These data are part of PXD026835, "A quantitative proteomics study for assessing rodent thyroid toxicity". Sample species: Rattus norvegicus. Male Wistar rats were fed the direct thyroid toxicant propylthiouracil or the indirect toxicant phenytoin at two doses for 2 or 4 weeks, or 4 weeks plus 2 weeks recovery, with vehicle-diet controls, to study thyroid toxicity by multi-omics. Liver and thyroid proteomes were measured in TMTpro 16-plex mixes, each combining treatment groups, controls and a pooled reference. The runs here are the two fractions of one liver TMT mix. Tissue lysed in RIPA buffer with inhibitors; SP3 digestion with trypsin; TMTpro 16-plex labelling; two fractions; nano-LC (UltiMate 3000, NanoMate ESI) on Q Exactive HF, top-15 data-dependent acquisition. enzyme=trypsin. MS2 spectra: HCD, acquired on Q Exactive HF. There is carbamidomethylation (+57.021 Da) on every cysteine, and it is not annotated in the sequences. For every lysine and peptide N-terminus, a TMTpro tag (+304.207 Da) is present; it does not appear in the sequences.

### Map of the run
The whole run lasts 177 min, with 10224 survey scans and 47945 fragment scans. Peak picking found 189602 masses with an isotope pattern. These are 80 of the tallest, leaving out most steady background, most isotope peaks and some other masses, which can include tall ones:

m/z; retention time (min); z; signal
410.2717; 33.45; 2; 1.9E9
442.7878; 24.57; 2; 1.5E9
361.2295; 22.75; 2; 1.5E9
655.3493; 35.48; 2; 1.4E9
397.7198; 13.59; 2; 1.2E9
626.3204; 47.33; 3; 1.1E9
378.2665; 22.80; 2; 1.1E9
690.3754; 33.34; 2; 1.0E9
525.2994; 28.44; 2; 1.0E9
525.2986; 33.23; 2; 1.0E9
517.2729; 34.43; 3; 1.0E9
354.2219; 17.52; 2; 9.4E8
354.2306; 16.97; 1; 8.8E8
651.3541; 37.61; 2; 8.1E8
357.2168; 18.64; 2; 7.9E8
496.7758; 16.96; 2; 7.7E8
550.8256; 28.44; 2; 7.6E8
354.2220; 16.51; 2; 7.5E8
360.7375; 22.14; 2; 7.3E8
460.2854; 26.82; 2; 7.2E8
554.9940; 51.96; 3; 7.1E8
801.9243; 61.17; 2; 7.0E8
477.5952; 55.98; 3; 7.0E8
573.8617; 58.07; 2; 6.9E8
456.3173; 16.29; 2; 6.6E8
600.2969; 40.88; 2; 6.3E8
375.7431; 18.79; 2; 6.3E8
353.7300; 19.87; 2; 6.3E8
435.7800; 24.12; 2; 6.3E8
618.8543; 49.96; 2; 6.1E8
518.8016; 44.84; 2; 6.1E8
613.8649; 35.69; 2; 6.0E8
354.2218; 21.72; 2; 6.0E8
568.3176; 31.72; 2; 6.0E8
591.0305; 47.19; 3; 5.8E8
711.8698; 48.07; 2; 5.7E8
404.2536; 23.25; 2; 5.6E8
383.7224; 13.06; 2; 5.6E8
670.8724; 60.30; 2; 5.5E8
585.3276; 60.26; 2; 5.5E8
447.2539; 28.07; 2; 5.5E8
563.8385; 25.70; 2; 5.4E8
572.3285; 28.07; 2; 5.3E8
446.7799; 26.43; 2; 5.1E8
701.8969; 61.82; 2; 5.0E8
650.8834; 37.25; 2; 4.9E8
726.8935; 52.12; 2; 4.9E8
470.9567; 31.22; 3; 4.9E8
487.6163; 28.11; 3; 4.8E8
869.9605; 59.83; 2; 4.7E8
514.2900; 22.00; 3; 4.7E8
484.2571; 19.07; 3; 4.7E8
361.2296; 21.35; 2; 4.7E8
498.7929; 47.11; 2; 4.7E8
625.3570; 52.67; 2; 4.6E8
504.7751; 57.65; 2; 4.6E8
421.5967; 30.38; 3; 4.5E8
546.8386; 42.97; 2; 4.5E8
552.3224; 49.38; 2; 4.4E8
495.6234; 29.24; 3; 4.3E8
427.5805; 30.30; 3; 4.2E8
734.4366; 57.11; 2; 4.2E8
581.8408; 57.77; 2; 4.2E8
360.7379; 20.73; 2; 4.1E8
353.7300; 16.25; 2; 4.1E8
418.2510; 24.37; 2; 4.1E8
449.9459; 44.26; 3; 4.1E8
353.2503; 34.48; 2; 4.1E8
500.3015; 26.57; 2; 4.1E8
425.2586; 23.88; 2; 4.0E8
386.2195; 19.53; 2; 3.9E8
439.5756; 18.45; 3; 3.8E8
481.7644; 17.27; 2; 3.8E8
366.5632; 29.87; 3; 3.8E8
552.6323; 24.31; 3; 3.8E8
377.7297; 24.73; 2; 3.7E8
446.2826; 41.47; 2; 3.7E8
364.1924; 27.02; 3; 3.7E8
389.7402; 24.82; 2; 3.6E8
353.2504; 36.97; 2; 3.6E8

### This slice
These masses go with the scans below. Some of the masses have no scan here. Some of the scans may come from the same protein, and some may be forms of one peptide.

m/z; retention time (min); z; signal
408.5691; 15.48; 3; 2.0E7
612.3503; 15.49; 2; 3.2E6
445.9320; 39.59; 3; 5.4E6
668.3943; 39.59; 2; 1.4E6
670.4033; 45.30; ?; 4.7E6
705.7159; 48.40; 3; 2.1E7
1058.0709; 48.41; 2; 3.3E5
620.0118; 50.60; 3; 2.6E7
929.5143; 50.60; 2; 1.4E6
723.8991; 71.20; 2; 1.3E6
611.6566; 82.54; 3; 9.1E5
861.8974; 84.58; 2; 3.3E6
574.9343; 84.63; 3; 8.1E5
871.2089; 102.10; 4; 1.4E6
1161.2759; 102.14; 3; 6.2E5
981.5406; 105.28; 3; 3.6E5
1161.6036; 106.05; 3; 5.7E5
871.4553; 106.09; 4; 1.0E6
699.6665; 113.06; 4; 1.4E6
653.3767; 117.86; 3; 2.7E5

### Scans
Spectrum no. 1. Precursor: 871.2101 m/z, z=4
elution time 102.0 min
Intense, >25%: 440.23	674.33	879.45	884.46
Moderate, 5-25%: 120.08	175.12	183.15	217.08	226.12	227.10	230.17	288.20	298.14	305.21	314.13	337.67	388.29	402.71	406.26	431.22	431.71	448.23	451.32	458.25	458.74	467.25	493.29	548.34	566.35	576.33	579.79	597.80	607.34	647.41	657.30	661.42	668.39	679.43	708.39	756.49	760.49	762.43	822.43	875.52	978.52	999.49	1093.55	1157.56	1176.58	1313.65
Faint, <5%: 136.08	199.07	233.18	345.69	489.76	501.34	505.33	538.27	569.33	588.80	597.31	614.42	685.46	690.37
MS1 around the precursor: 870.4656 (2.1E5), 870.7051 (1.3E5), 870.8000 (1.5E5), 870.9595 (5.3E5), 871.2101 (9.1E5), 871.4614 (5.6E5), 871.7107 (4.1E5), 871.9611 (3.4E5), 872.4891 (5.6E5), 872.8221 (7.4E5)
Proposed sequence: TSNTNGVDTVLDKVDGVSADPIPESWR at M+1, probability 0.99
From: Long-chain fatty acid transport protein 2 (Slc27a2, P97524)
Peaks accounted for: 884.46 -> y(7), 674.33 -> y(5), 879.45 -> b(6), 607.34 -> b(3), 305.21 -> tag ion, 406.26 -> b(1), 175.12 -> y(1), 822.43 -> b(5), 708.39 -> b(4), 448.23 -> y(3), 661.42 -> internal LDK, 978.52 -> b(7), 548.34 -> internal DK, 657.30 -> y(5)-NH3, 1157.56 -> y(10), 217.08 -> internal DT, 647.41 -> internal DKV, 1313.65 -> y(12), 493.29 -> b(2), 999.49 -> y(8), 314.13 -> internal PES, 1176.58 -> b(9)-H2O, 227.10 -> internal PE, 1093.55 -> b(8), 760.49 -> internal VLDK, 762.43 -> internal DKVD, 337.67 -> y(5)++, 199.07 -> internal DT-H2O, 690.37 -> b(4)-H2O

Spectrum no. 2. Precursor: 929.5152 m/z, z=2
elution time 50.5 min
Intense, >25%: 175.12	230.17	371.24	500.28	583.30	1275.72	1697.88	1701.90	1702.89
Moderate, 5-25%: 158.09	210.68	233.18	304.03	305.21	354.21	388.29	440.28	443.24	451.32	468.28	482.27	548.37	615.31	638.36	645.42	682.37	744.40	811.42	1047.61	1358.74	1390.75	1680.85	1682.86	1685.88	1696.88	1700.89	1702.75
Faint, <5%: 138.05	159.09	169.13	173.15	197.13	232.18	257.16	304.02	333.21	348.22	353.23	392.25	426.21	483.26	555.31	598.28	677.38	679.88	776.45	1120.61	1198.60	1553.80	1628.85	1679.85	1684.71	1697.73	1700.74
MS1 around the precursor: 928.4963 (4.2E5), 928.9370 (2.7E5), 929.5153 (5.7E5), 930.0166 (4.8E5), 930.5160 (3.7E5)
Proposed sequence: YDVEKDEPVR, probability 0.99
From: Long-chain fatty acid transport protein 2 (Slc27a2, P97524)
Peaks accounted for: 500.28 -> y(4), 371.24 -> y(3), 175.12 -> y(1), 1275.72 -> y(8), 583.30 -> b(2), 482.27 -> y(4)-H2O, 305.21 -> tag ion, 468.28 -> b(1), 440.28 -> a(1), 1358.74 -> b(6), 1047.61 -> y(6), 638.36 -> y(8)++, 682.37 -> b(3), 354.21 -> y(3)-NH3, 811.42 -> b(4), 1390.75 -> y(9), 744.40 -> b(7)++, 615.31 -> y(5), 158.09 -> y(1)-NH3, 169.13 -> internal PV-CO, 679.88 -> b(6)++, 353.23 -> y(3)-H2O, 598.28 -> y(5)-NH3, 776.45 -> internal DVEK, 257.16 -> y(2)-NH3, 483.26 -> y(4)-NH3, 197.13 -> internal PV, 677.38 -> internal EKD, 555.31 -> a(2)

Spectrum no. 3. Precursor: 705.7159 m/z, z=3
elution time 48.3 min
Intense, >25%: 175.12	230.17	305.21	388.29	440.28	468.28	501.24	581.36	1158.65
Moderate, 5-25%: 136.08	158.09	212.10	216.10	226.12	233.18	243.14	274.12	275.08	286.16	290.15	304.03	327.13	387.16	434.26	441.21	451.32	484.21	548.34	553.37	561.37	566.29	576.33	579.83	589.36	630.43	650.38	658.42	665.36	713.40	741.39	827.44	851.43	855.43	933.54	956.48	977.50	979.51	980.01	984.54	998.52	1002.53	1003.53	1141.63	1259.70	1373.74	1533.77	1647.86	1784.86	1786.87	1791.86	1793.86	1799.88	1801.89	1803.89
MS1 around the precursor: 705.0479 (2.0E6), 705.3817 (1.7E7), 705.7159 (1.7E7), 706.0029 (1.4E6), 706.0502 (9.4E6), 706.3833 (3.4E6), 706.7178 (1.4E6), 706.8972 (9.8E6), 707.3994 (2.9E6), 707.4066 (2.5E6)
Proposed sequence: YLCNTPQKPNDR at M+1, probability 0.99
From: Long-chain fatty acid transport protein 2 (Slc27a2, P97524)
Peaks accounted for: 175.12 -> y(1), 468.28 -> b(1), 501.24 -> y(4), 305.21 -> tag ion, 581.36 -> b(2), 1158.65 -> y(7), 440.28 -> a(1), 855.43 -> b(4), 484.21 -> y(4)-NH3, 741.39 -> b(3), 658.42 -> internal PQK, 956.48 -> b(5), 136.08 -> immonium Y, 984.54 -> internal PQKPND, 579.83 -> y(7)++, 275.08 -> internal CN, 158.09 -> y(1)-NH3, 387.16 -> y(3)-NH3, 226.12 -> internal PQ, 274.12 -> internal LC, 212.10 -> internal PN, 327.13 -> internal PND, 933.54 -> y(5), 713.40 -> a(3), 1373.74 -> y(9), 1533.77 -> y(10), 441.21 -> internal NTPQ, 1141.63 -> y(7)-NH3, 553.37 -> a(2), 290.15 -> y(2), 216.10 -> internal NT, 561.37 -> internal QK, 827.44 -> a(4), 1259.70 -> y(8)

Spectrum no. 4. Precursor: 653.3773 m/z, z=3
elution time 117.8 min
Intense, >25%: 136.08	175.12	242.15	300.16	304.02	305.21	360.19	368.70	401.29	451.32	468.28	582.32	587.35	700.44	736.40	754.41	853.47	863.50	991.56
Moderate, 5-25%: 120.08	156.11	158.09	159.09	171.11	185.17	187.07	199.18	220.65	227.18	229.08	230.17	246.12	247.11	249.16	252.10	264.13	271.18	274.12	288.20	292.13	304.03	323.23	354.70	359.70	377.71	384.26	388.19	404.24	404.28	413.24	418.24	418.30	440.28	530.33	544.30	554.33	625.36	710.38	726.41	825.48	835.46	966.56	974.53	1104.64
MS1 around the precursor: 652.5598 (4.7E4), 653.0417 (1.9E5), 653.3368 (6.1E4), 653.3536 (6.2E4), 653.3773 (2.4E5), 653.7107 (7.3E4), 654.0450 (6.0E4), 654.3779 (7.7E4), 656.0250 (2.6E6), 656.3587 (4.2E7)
Proposed sequence: YNATVIQYIGELLR at M+1, probability 0.99
From: Long-chain fatty acid transport protein 2 (Slc27a2, P97524)
Peaks accounted for: 754.41 -> b(4), 736.40 -> b(4)-H2O, 582.32 -> b(2), 175.12 -> y(1), 587.35 -> y(5), 468.28 -> b(1), 863.50 -> y(7), 136.08 -> immonium Y, 700.44 -> y(6), 853.47 -> b(5), 300.16 -> internal IGE, 991.56 -> y(8), 242.15 -> internal IQ, 305.21 -> tag ion, 401.29 -> y(3), 835.46 -> b(5)-H2O, 271.18 -> y(2)-NH3, 1104.64 -> y(9), 187.07 -> internal GE, 625.36 -> a(3), 974.53 -> y(8)-NH3, 440.28 -> a(1), 288.20 -> y(2), 264.13 -> internal QY-CO, 825.48 -> a(5), 966.56 -> b(6), 158.09 -> y(1)-NH3, 384.26 -> y(3)-NH3, 530.33 -> y(4), 726.41 -> a(4), 199.18 -> internal LL-CO, 413.24 -> internal IGEL, 292.13 -> internal QY, 227.18 -> internal LL, 554.33 -> a(2), 171.11 -> internal IG

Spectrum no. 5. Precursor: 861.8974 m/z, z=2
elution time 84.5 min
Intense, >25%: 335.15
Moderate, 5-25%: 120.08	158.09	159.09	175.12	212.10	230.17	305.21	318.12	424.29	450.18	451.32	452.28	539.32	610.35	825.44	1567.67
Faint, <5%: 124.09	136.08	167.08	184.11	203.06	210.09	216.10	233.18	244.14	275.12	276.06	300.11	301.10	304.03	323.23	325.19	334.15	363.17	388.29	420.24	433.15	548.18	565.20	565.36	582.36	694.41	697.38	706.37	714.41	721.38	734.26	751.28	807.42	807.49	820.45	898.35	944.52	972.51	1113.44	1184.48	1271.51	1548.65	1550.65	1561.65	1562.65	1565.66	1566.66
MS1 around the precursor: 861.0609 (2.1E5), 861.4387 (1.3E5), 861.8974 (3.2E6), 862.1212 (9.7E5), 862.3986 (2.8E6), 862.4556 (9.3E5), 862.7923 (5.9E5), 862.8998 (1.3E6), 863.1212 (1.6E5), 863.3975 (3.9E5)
Proposed sequence: FSASQFWDDCR, probability 0.99
From: Long-chain fatty acid transport protein 2 (Slc27a2, P97524)
Peaks accounted for: 335.15 -> y(2), 450.18 -> y(3), 120.08 -> immonium F, 175.12 -> y(1), 318.12 -> y(2)-NH3, 305.21 -> tag ion, 452.28 -> b(1), 159.09 -> immonium W, 424.29 -> a(1), 539.32 -> b(2), 825.44 -> b(5), 158.09 -> y(1)-NH3, 610.35 -> b(3), 697.38 -> b(4), 216.10 -> internal SQ, 433.15 -> y(3)-NH3, 751.28 -> y(5), 1271.51 -> y(10), 898.35 -> y(6), 276.06 -> internal DC, 548.18 -> y(4)-NH3, 972.51 -> b(6), 565.20 -> y(4), 582.36 -> a(3), 334.15 -> internal FW, 1184.48 -> y(9), 734.26 -> y(5)-NH3, 807.42 -> b(5)-H2O, 363.17 -> internal SQF, 944.52 -> a(6), 1113.44 -> y(8)

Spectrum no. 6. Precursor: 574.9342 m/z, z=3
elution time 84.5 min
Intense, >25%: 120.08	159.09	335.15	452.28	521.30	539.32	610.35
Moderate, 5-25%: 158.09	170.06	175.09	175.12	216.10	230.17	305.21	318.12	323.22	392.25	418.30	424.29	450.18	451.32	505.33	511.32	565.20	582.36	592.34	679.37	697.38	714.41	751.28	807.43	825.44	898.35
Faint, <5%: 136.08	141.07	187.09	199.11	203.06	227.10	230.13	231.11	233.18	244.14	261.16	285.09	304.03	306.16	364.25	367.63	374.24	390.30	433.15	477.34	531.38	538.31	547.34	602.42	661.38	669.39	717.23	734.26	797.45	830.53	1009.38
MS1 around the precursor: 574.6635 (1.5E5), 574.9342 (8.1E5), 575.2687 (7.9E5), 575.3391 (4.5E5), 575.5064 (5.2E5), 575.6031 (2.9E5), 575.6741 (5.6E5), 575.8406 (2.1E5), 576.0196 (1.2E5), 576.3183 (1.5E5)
Same neutral mass as scan 5, at another charge and at about the same time. The peaks in common include scan 5's b(4), b(5), y(1), y(2), y(3), y(4), y(5) and y(6).
Proposed sequence: FSASQFWDDCR, probability 0.99
From: Long-chain fatty acid transport protein 2 (Slc27a2, P97524)
Peaks accounted for: 335.15 -> y(2), 120.08 -> immonium F, 539.32 -> b(2), 159.09 -> immonium W, 452.28 -> b(1), 610.35 -> b(3), 521.30 -> b(2)-H2O, 751.28 -> y(5), 565.20 -> y(4), 175.12 -> y(1), 450.18 -> y(3), 305.21 -> tag ion, 679.37 -> b(4)-H2O, 318.12 -> y(2)-NH3, 898.35 -> y(6), 697.38 -> b(4), 424.29 -> a(1), 582.36 -> a(3), 158.09 -> y(1)-NH3, 825.44 -> b(5), 216.10 -> internal SQ, 592.34 -> b(3)-H2O, 511.32 -> a(2), 807.43 -> b(5)-H2O, 669.39 -> a(4), 797.45 -> a(5), 1009.38 -> y(7)-NH3, 734.26 -> y(5)-NH3, 433.15 -> y(3)-NH3, 367.63 -> y(5)-NH3++

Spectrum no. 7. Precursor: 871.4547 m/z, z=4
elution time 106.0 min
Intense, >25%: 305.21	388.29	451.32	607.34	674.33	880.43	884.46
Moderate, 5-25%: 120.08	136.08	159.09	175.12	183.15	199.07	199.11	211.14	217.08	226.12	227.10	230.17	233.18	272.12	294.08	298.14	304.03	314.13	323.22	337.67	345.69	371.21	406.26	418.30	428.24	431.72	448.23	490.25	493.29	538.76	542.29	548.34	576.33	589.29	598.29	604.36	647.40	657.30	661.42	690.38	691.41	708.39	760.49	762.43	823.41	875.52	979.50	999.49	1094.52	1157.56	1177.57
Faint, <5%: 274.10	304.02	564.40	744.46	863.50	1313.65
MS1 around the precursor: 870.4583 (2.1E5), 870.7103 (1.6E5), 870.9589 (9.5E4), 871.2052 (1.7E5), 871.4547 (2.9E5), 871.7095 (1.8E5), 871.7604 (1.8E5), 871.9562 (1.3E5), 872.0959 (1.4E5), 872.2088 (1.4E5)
Proposed sequence: TSNTN[+0.9840]GVDTVLDKVDGVSADPIPESWR at M+1, probability 0.90
From: Long-chain fatty acid transport protein 2 (Slc27a2, P97524)
Peaks accounted for: 884.46 -> y(7), 674.33 -> y(5), 880.43 -> b(6), 305.21 -> tag ion, 607.34 -> b(3), 708.39 -> b(4), 183.15 -> internal PI-CO, 175.12 -> y(1), 661.42 -> internal LDK, 406.26 -> b(1), 448.23 -> y(3), 823.41 -> b(5), 548.34 -> internal DK, 217.08 -> internal TN[+0.9840], 979.50 -> b(7), 657.30 -> y(5)-NH3, 227.10 -> internal PE, 1157.56 -> y(10), 647.40 -> internal DKV, 211.14 -> internal PI, 1177.57 -> b(9)-H2O, 493.29 -> b(2), 337.67 -> y(5)++, 1094.52 -> b(8), 690.38 -> b(4)-H2O, 760.49 -> internal VLDK, 762.43 -> internal DKVD, 314.13 -> internal PES, 159.09 -> immonium W, 999.49 -> y(8), 199.07 -> internal TN[+0.9840]-H2O, 272.12 -> internal N[+0.9840]GV, 199.11 -> internal PE-CO, 1313.65 -> y(12), 274.10 -> internal TN[+0.9840]G

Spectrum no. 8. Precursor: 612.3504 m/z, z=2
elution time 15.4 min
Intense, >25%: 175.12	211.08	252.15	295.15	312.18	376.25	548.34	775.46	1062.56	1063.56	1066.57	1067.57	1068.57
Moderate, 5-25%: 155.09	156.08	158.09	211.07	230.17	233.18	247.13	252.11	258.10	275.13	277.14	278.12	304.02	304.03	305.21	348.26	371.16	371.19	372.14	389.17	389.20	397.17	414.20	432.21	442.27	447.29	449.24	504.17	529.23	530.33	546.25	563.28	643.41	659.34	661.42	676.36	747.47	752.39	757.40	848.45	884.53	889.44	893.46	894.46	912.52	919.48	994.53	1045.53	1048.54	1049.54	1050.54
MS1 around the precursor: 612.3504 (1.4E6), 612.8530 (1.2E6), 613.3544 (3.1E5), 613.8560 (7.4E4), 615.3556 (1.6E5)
Proposed sequence: AATINHHR, probability 0.99
From: Long-chain fatty acid transport protein 2 (Slc27a2, P97524)
Peaks accounted for: 175.12 -> y(1), 295.15 -> y(2)-NH3, 775.46 -> b(5), 312.18 -> y(2), 376.25 -> b(1), 548.34 -> b(3), 432.21 -> y(3)-NH3, 546.25 -> y(4)-NH3, 661.42 -> b(4), 449.24 -> y(3), 305.21 -> tag ion, 158.09 -> y(1)-NH3, 447.29 -> b(2), 348.26 -> a(1), 848.45 -> y(7), 563.28 -> y(4), 912.52 -> b(6), 389.17 -> internal NHH, 884.53 -> a(6), 643.41 -> b(4)-H2O, 676.36 -> y(5), 530.33 -> b(3)-H2O, 659.34 -> y(5)-NH3, 747.47 -> a(5)

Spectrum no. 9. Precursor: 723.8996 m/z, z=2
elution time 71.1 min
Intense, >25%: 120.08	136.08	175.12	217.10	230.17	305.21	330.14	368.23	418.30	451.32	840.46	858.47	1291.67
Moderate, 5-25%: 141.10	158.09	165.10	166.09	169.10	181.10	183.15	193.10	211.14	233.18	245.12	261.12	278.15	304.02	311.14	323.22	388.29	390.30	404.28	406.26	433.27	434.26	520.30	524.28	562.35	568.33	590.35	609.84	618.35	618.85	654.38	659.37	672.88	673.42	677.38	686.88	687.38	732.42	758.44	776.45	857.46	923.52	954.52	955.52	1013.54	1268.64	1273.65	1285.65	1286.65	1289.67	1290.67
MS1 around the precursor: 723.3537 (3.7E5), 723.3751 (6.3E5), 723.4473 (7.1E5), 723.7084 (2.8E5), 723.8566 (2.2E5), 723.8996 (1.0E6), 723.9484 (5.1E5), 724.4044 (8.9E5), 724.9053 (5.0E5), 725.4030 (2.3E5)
Proposed sequence: EGVSVFYVSR, probability 0.99
From: Long-chain fatty acid transport protein 2 (Slc27a2, P97524)
Peaks accounted for: 120.08 -> immonium F, 136.08 -> immonium Y, 175.12 -> y(1), 305.21 -> tag ion, 1013.54 -> y(9), 590.35 -> b(3), 158.09 -> y(1)-NH3, 776.45 -> b(5), 406.26 -> a(1), 677.38 -> b(4), 923.52 -> b(6), 434.26 -> b(1), 659.37 -> b(4)-H2O, 245.12 -> y(2)-NH3, 758.44 -> b(5)-H2O, 524.28 -> y(4), 562.35 -> a(3)

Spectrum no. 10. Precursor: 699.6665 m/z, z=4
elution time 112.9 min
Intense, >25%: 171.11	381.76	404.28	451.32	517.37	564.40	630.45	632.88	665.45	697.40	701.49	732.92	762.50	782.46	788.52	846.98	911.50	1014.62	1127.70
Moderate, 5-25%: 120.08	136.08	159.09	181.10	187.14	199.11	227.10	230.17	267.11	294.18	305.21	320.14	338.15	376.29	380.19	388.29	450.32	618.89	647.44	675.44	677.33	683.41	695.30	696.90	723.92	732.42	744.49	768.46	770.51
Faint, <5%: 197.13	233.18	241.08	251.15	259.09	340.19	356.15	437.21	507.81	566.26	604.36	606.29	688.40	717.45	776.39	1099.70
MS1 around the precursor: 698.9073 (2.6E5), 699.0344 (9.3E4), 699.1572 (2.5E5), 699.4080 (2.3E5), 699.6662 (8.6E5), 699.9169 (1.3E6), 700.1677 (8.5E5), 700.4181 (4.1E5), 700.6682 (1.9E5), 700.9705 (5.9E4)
Proposed sequence: VLLASPELHEAVEEVLPTLK, probability 0.99
From: Long-chain fatty acid transport protein 2 (Slc27a2, P97524)
Peaks accounted for: 697.40 -> b(10)++, 451.32 -> y(1), 732.92 -> b(11)++, 564.40 -> y(2), 762.50 -> y(4), 632.88 -> b(9)++, 788.52 -> b(5), 665.45 -> y(3), 782.46 -> b(12)++, 1127.70 -> b(8), 846.98 -> b(13)++, 404.28 -> b(1), 701.49 -> b(4), 630.45 -> b(3), 517.37 -> b(2), 171.11 -> internal AV, 911.50 -> b(14)++, 1014.62 -> b(7), 381.76 -> y(4)++, 199.11 -> internal PT, 181.10 -> internal PT-H2O, 305.21 -> tag ion, 227.10 -> internal PE, 267.11 -> internal HE, 376.29 -> a(1), 744.49 -> y(4)-H2O, 320.14 -> internal HEA-H2O, 770.51 -> b(5)-H2O, 647.44 -> y(3)-H2O, 338.15 -> internal HEA, 723.92 -> b(11)-H2O++, 380.19 -> internal ELH, 677.33 -> internal PELHEA, 1099.70 -> a(8), 340.19 -> internal PEL, 259.09 -> internal EE, 688.40 -> b(10)-H2O++, 606.29 -> internal PELHE, 437.21 -> internal HEAV, 251.15 -> internal LH, 241.08 -> internal EE-H2O

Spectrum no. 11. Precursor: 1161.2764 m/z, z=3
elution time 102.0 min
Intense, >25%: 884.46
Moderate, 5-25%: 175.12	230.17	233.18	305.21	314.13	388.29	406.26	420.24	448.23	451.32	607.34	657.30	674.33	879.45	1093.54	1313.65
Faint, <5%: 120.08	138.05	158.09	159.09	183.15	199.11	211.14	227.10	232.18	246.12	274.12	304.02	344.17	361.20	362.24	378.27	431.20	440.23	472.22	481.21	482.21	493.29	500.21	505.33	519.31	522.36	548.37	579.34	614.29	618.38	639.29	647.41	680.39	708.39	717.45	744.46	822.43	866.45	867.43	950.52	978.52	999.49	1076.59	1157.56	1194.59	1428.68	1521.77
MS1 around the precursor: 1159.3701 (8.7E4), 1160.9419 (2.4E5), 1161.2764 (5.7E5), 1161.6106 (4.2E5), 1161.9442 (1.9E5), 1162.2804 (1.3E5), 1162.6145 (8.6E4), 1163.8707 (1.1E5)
Proposed sequence: TSNTNGVDTVLDKVDGVSADPIPESWR at M+1, probability 0.99
From: Long-chain fatty acid transport protein 2 (Slc27a2, P97524)
Peaks accounted for: 884.46 -> y(7), 674.33 -> y(5), 448.23 -> y(3), 175.12 -> y(1), 305.21 -> tag ion, 657.30 -> y(5)-NH3, 406.26 -> b(1), 1313.65 -> y(12), 879.45 -> b(6), 1093.54 -> b(8), 607.34 -> b(3), 314.13 -> internal PES, 1157.56 -> y(10), 227.10 -> internal PE, 822.43 -> b(5), 274.12 -> internal SW, 978.52 -> b(7), 361.20 -> y(2), 708.39 -> b(4), 493.29 -> b(2), 867.43 -> y(7)-NH3, 431.20 -> y(3)-NH3, 183.15 -> internal PI-CO, 866.45 -> y(7)-H2O, 158.09 -> y(1)-NH3, 1521.77 -> b(12), 1428.68 -> y(13), 378.27 -> a(1), 246.12 -> internal SW-CO, 500.21 -> internal PESW, 647.41 -> internal DKV, 199.11 -> internal PE-CO, 680.39 -> a(4), 950.52 -> a(7), 211.14 -> internal PI, 579.34 -> a(3), 1194.59 -> b(9), 999.49 -> y(8), 159.09 -> immonium W, 344.17 -> y(2)-NH3

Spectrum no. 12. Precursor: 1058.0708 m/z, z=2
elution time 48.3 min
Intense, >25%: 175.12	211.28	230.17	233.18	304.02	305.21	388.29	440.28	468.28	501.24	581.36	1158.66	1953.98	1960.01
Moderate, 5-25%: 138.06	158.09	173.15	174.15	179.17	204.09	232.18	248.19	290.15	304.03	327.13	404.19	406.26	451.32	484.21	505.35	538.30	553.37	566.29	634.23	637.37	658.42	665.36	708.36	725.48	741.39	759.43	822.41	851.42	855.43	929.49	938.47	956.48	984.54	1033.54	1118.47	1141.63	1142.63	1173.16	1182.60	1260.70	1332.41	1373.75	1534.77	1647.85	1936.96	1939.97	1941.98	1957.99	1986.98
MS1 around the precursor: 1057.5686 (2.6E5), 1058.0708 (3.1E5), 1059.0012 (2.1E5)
Proposed sequence: YLCNTPQKPNDR at M+1, probability 0.99
From: Long-chain fatty acid transport protein 2 (Slc27a2, P97524)
Peaks accounted for: 468.28 -> b(1), 175.12 -> y(1), 305.21 -> tag ion, 440.28 -> a(1), 501.24 -> y(4), 1158.66 -> y(7), 581.36 -> b(2), 658.42 -> internal PQK, 855.43 -> b(4), 741.39 -> b(3), 956.48 -> b(5), 984.54 -> internal PQKPND, 158.09 -> y(1)-NH3, 1373.75 -> y(9), 484.21 -> y(4)-NH3, 553.37 -> a(2), 938.47 -> b(5)-H2O, 759.43 -> internal KPND, 1141.63 -> y(7)-NH3, 290.15 -> y(2), 404.19 -> y(3), 327.13 -> internal PND

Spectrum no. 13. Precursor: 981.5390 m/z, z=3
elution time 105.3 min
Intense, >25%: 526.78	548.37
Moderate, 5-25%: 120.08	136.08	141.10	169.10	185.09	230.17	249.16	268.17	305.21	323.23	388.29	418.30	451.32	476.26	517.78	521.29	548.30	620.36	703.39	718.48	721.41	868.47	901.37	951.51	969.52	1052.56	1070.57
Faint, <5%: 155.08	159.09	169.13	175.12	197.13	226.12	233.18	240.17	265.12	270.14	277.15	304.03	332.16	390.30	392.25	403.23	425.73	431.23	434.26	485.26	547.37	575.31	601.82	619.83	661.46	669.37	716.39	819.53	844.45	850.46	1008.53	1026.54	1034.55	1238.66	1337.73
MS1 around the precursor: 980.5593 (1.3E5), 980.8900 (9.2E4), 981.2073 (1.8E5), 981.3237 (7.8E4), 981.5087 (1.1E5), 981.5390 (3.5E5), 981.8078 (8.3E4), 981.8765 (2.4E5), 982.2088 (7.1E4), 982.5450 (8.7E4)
Proposed sequence: SEVTFTTPAVYIYTSGTTGLPK at M+1, probability 0.99
From: Long-chain fatty acid transport protein 2 (Slc27a2, P97524)
Peaks accounted for: 548.37 -> y(2), 169.10 -> internal PA, 451.32 -> y(1), 1070.57 -> b(7), 268.17 -> internal PAV, 620.36 -> b(3), 721.41 -> b(4), 136.08 -> immonium Y, 1052.56 -> b(7)-H2O, 305.21 -> tag ion, 120.08 -> immonium F, 969.52 -> b(6), 868.47 -> b(5), 521.29 -> b(2), 951.51 -> b(6)-H2O, 703.39 -> b(4)-H2O, 249.16 -> internal YI-CO, 718.48 -> y(4), 141.10 -> internal PA-CO, 431.23 -> internal PAVY, 270.14 -> internal TPA, 277.15 -> internal YI, 392.25 -> b(1), 1238.66 -> b(9), 819.53 -> y(5), 850.46 -> b(5)-H2O, 661.46 -> y(3), 1337.73 -> b(10), 265.12 -> internal YT

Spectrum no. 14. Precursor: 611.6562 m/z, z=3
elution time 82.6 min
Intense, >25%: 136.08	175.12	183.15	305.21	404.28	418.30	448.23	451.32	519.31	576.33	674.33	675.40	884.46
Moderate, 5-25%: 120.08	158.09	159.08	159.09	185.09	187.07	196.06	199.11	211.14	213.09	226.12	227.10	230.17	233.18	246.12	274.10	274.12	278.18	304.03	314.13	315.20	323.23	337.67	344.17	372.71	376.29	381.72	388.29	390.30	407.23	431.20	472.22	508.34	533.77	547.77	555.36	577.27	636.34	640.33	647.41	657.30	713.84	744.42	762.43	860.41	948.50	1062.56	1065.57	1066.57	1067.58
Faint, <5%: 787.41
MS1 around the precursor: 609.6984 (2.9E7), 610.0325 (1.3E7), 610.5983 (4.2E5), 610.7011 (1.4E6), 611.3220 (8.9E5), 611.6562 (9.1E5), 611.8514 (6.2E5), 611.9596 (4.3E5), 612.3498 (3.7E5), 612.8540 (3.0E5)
Proposed sequence: VDGVSADPIPESWR at M+1, probability 0.99
From: Long-chain fatty acid transport protein 2 (Slc27a2, P97524)
Peaks accounted for: 674.33 -> y(5), 576.33 -> b(3), 884.46 -> y(7), 183.15 -> internal PI-CO, 175.12 -> y(1), 519.31 -> b(2), 675.40 -> b(4), 448.23 -> y(3), 404.28 -> b(1), 305.21 -> tag ion, 159.08 -> internal SA, 647.41 -> a(4), 744.42 -> b(5)-H2O, 948.50 -> b(7), 227.10 -> internal PE, 159.09 -> immonium W, 314.13 -> internal PES, 657.30 -> y(5)-NH3, 274.10 -> internal SAD, 376.29 -> a(1), 577.27 -> y(4), 274.12 -> internal SW, 199.11 -> internal PE-CO, 158.09 -> y(1)-NH3, 762.43 -> b(5), 337.67 -> y(5)++, 246.12 -> internal SW-CO, 211.14 -> internal PI, 344.17 -> y(2)-NH3, 431.20 -> y(3)-NH3, 185.09 -> internal DP-CO, 213.09 -> internal DP, 187.07 -> internal AD, 787.41 -> y(6)

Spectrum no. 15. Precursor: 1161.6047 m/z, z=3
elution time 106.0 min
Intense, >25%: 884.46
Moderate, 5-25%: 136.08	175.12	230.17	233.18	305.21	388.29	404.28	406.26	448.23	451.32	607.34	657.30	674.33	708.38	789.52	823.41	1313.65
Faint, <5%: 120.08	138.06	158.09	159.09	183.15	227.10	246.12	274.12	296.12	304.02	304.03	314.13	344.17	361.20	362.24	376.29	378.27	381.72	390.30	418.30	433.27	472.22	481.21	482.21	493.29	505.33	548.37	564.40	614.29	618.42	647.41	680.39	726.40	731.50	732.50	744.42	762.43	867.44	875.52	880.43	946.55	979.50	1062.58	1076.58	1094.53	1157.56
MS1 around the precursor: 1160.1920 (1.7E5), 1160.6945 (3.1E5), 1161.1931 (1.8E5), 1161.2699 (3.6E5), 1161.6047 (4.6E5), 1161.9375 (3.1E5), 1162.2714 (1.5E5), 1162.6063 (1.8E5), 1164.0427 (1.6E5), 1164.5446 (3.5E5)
Proposed sequence: TSNTN[+0.9840]GVDTVLDKVDGVSADPIPESWR at M+1, probability 0.90
From: Long-chain fatty acid transport protein 2 (Slc27a2, P97524)
Peaks accounted for: 884.46 -> y(7), 674.33 -> y(5), 823.41 -> b(5), 448.23 -> y(3), 305.21 -> tag ion, 175.12 -> y(1), 1313.65 -> y(12), 657.30 -> y(5)-NH3, 406.26 -> b(1), 607.34 -> b(3), 708.38 -> b(4), 314.13 -> internal PES, 762.43 -> internal DKVD, 493.29 -> b(2), 227.10 -> internal PE, 274.12 -> internal SW, 361.20 -> y(2), 1094.53 -> b(8), 158.09 -> y(1)-NH3, 880.43 -> b(6), 344.17 -> y(2)-NH3, 378.27 -> a(1), 680.39 -> a(4), 867.44 -> y(7)-NH3, 647.41 -> internal DKV, 1157.56 -> y(10), 246.12 -> internal SW-CO, 296.12 -> internal PES-H2O, 979.50 -> b(7), 159.09 -> immonium W

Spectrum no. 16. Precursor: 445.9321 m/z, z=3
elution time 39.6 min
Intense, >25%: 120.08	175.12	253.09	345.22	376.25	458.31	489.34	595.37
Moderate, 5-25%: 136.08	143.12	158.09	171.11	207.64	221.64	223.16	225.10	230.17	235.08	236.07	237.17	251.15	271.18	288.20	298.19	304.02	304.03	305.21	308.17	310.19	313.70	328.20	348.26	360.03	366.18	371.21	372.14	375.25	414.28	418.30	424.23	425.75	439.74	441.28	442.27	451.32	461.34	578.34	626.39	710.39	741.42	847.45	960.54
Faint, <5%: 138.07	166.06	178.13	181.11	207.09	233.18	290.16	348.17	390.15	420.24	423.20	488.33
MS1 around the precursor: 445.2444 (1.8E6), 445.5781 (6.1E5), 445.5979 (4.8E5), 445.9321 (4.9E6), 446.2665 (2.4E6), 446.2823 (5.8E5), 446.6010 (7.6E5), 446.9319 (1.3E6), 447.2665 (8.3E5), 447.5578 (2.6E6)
Proposed sequence: ALHDHLGLR, probability 0.99
From: Long-chain fatty acid transport protein 2 (Slc27a2, P97524)
Peaks accounted for: 376.25 -> b(1), 489.34 -> b(2), 175.12 -> y(1), 595.37 -> y(5), 253.09 -> internal HD, 458.31 -> y(4), 345.22 -> y(3), 251.15 -> internal LH, 710.39 -> y(6), 158.09 -> y(1)-NH3, 305.21 -> tag ion, 223.16 -> internal LH-CO, 348.26 -> a(1), 847.45 -> y(7), 366.18 -> internal LHD, 225.10 -> internal HD-CO, 461.34 -> a(2), 741.42 -> b(4), 371.21 -> b(4)++, 328.20 -> y(3)-NH3, 143.12 -> internal LG-CO, 171.11 -> internal LG, 424.23 -> y(7)++, 441.28 -> y(4)-NH3, 271.18 -> y(2)-NH3, 626.39 -> b(3), 578.34 -> y(5)-NH3, 960.54 -> y(8), 439.74 -> b(5)++, 288.20 -> y(2), 308.17 -> internal HLG, 313.70 -> b(3)++, 298.19 -> y(5)++, 423.20 -> internal DHLG, 390.15 -> internal HDH

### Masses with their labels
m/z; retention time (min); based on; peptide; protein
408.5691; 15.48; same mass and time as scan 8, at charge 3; AATINHHR; Slc27a2
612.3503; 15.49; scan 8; AATINHHR; Slc27a2
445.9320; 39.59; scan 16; ALHDHLGLR; Slc27a2
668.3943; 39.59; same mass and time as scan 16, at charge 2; ALHDHLGLR; Slc27a2
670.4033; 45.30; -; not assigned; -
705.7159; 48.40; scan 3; YLCNTPQKPNDR at M+1; Slc27a2
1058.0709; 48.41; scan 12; YLCNTPQKPNDR at M+1; Slc27a2
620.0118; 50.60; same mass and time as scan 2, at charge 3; YDVEKDEPVR; Slc27a2
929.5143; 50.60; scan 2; YDVEKDEPVR; Slc27a2
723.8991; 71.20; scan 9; EGVSVFYVSR; Slc27a2
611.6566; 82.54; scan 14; VDGVSADPIPESWR at M+1; Slc27a2
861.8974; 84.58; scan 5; FSASQFWDDCR; Slc27a2
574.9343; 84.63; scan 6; FSASQFWDDCR; Slc27a2
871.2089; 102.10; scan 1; TSNTNGVDTVLDKVDGVSADPIPESWR at M+1; Slc27a2
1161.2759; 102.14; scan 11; TSNTNGVDTVLDKVDGVSADPIPESWR at M+1; Slc27a2
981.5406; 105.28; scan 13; SEVTFTTPAVYIYTSGTTGLPK at M+1; Slc27a2
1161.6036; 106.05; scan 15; TSNTN[+0.9840]GVDTVLDKVDGVSADPIPESWR at M+1; Slc27a2
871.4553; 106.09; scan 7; TSNTN[+0.9840]GVDTVLDKVDGVSADPIPESWR at M+1; Slc27a2
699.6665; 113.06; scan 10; VLLASPELHEAVEEVLPTLK; Slc27a2
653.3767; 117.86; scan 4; YNATVIQYIGELLR at M+1; Slc27a2

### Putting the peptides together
- Scans 1, 2, 3, 4, 5, 6, 7, 8, 9, 10, 11, 12, 13, 14, 15 and 16: 11 peptides of Long-chain fatty acid transport protein 2 (Slc27a2, P97524). These scans cover residues 94-102, 154-173, 175-241, 292-302, 304-329 and 399-408 of its 620 residues.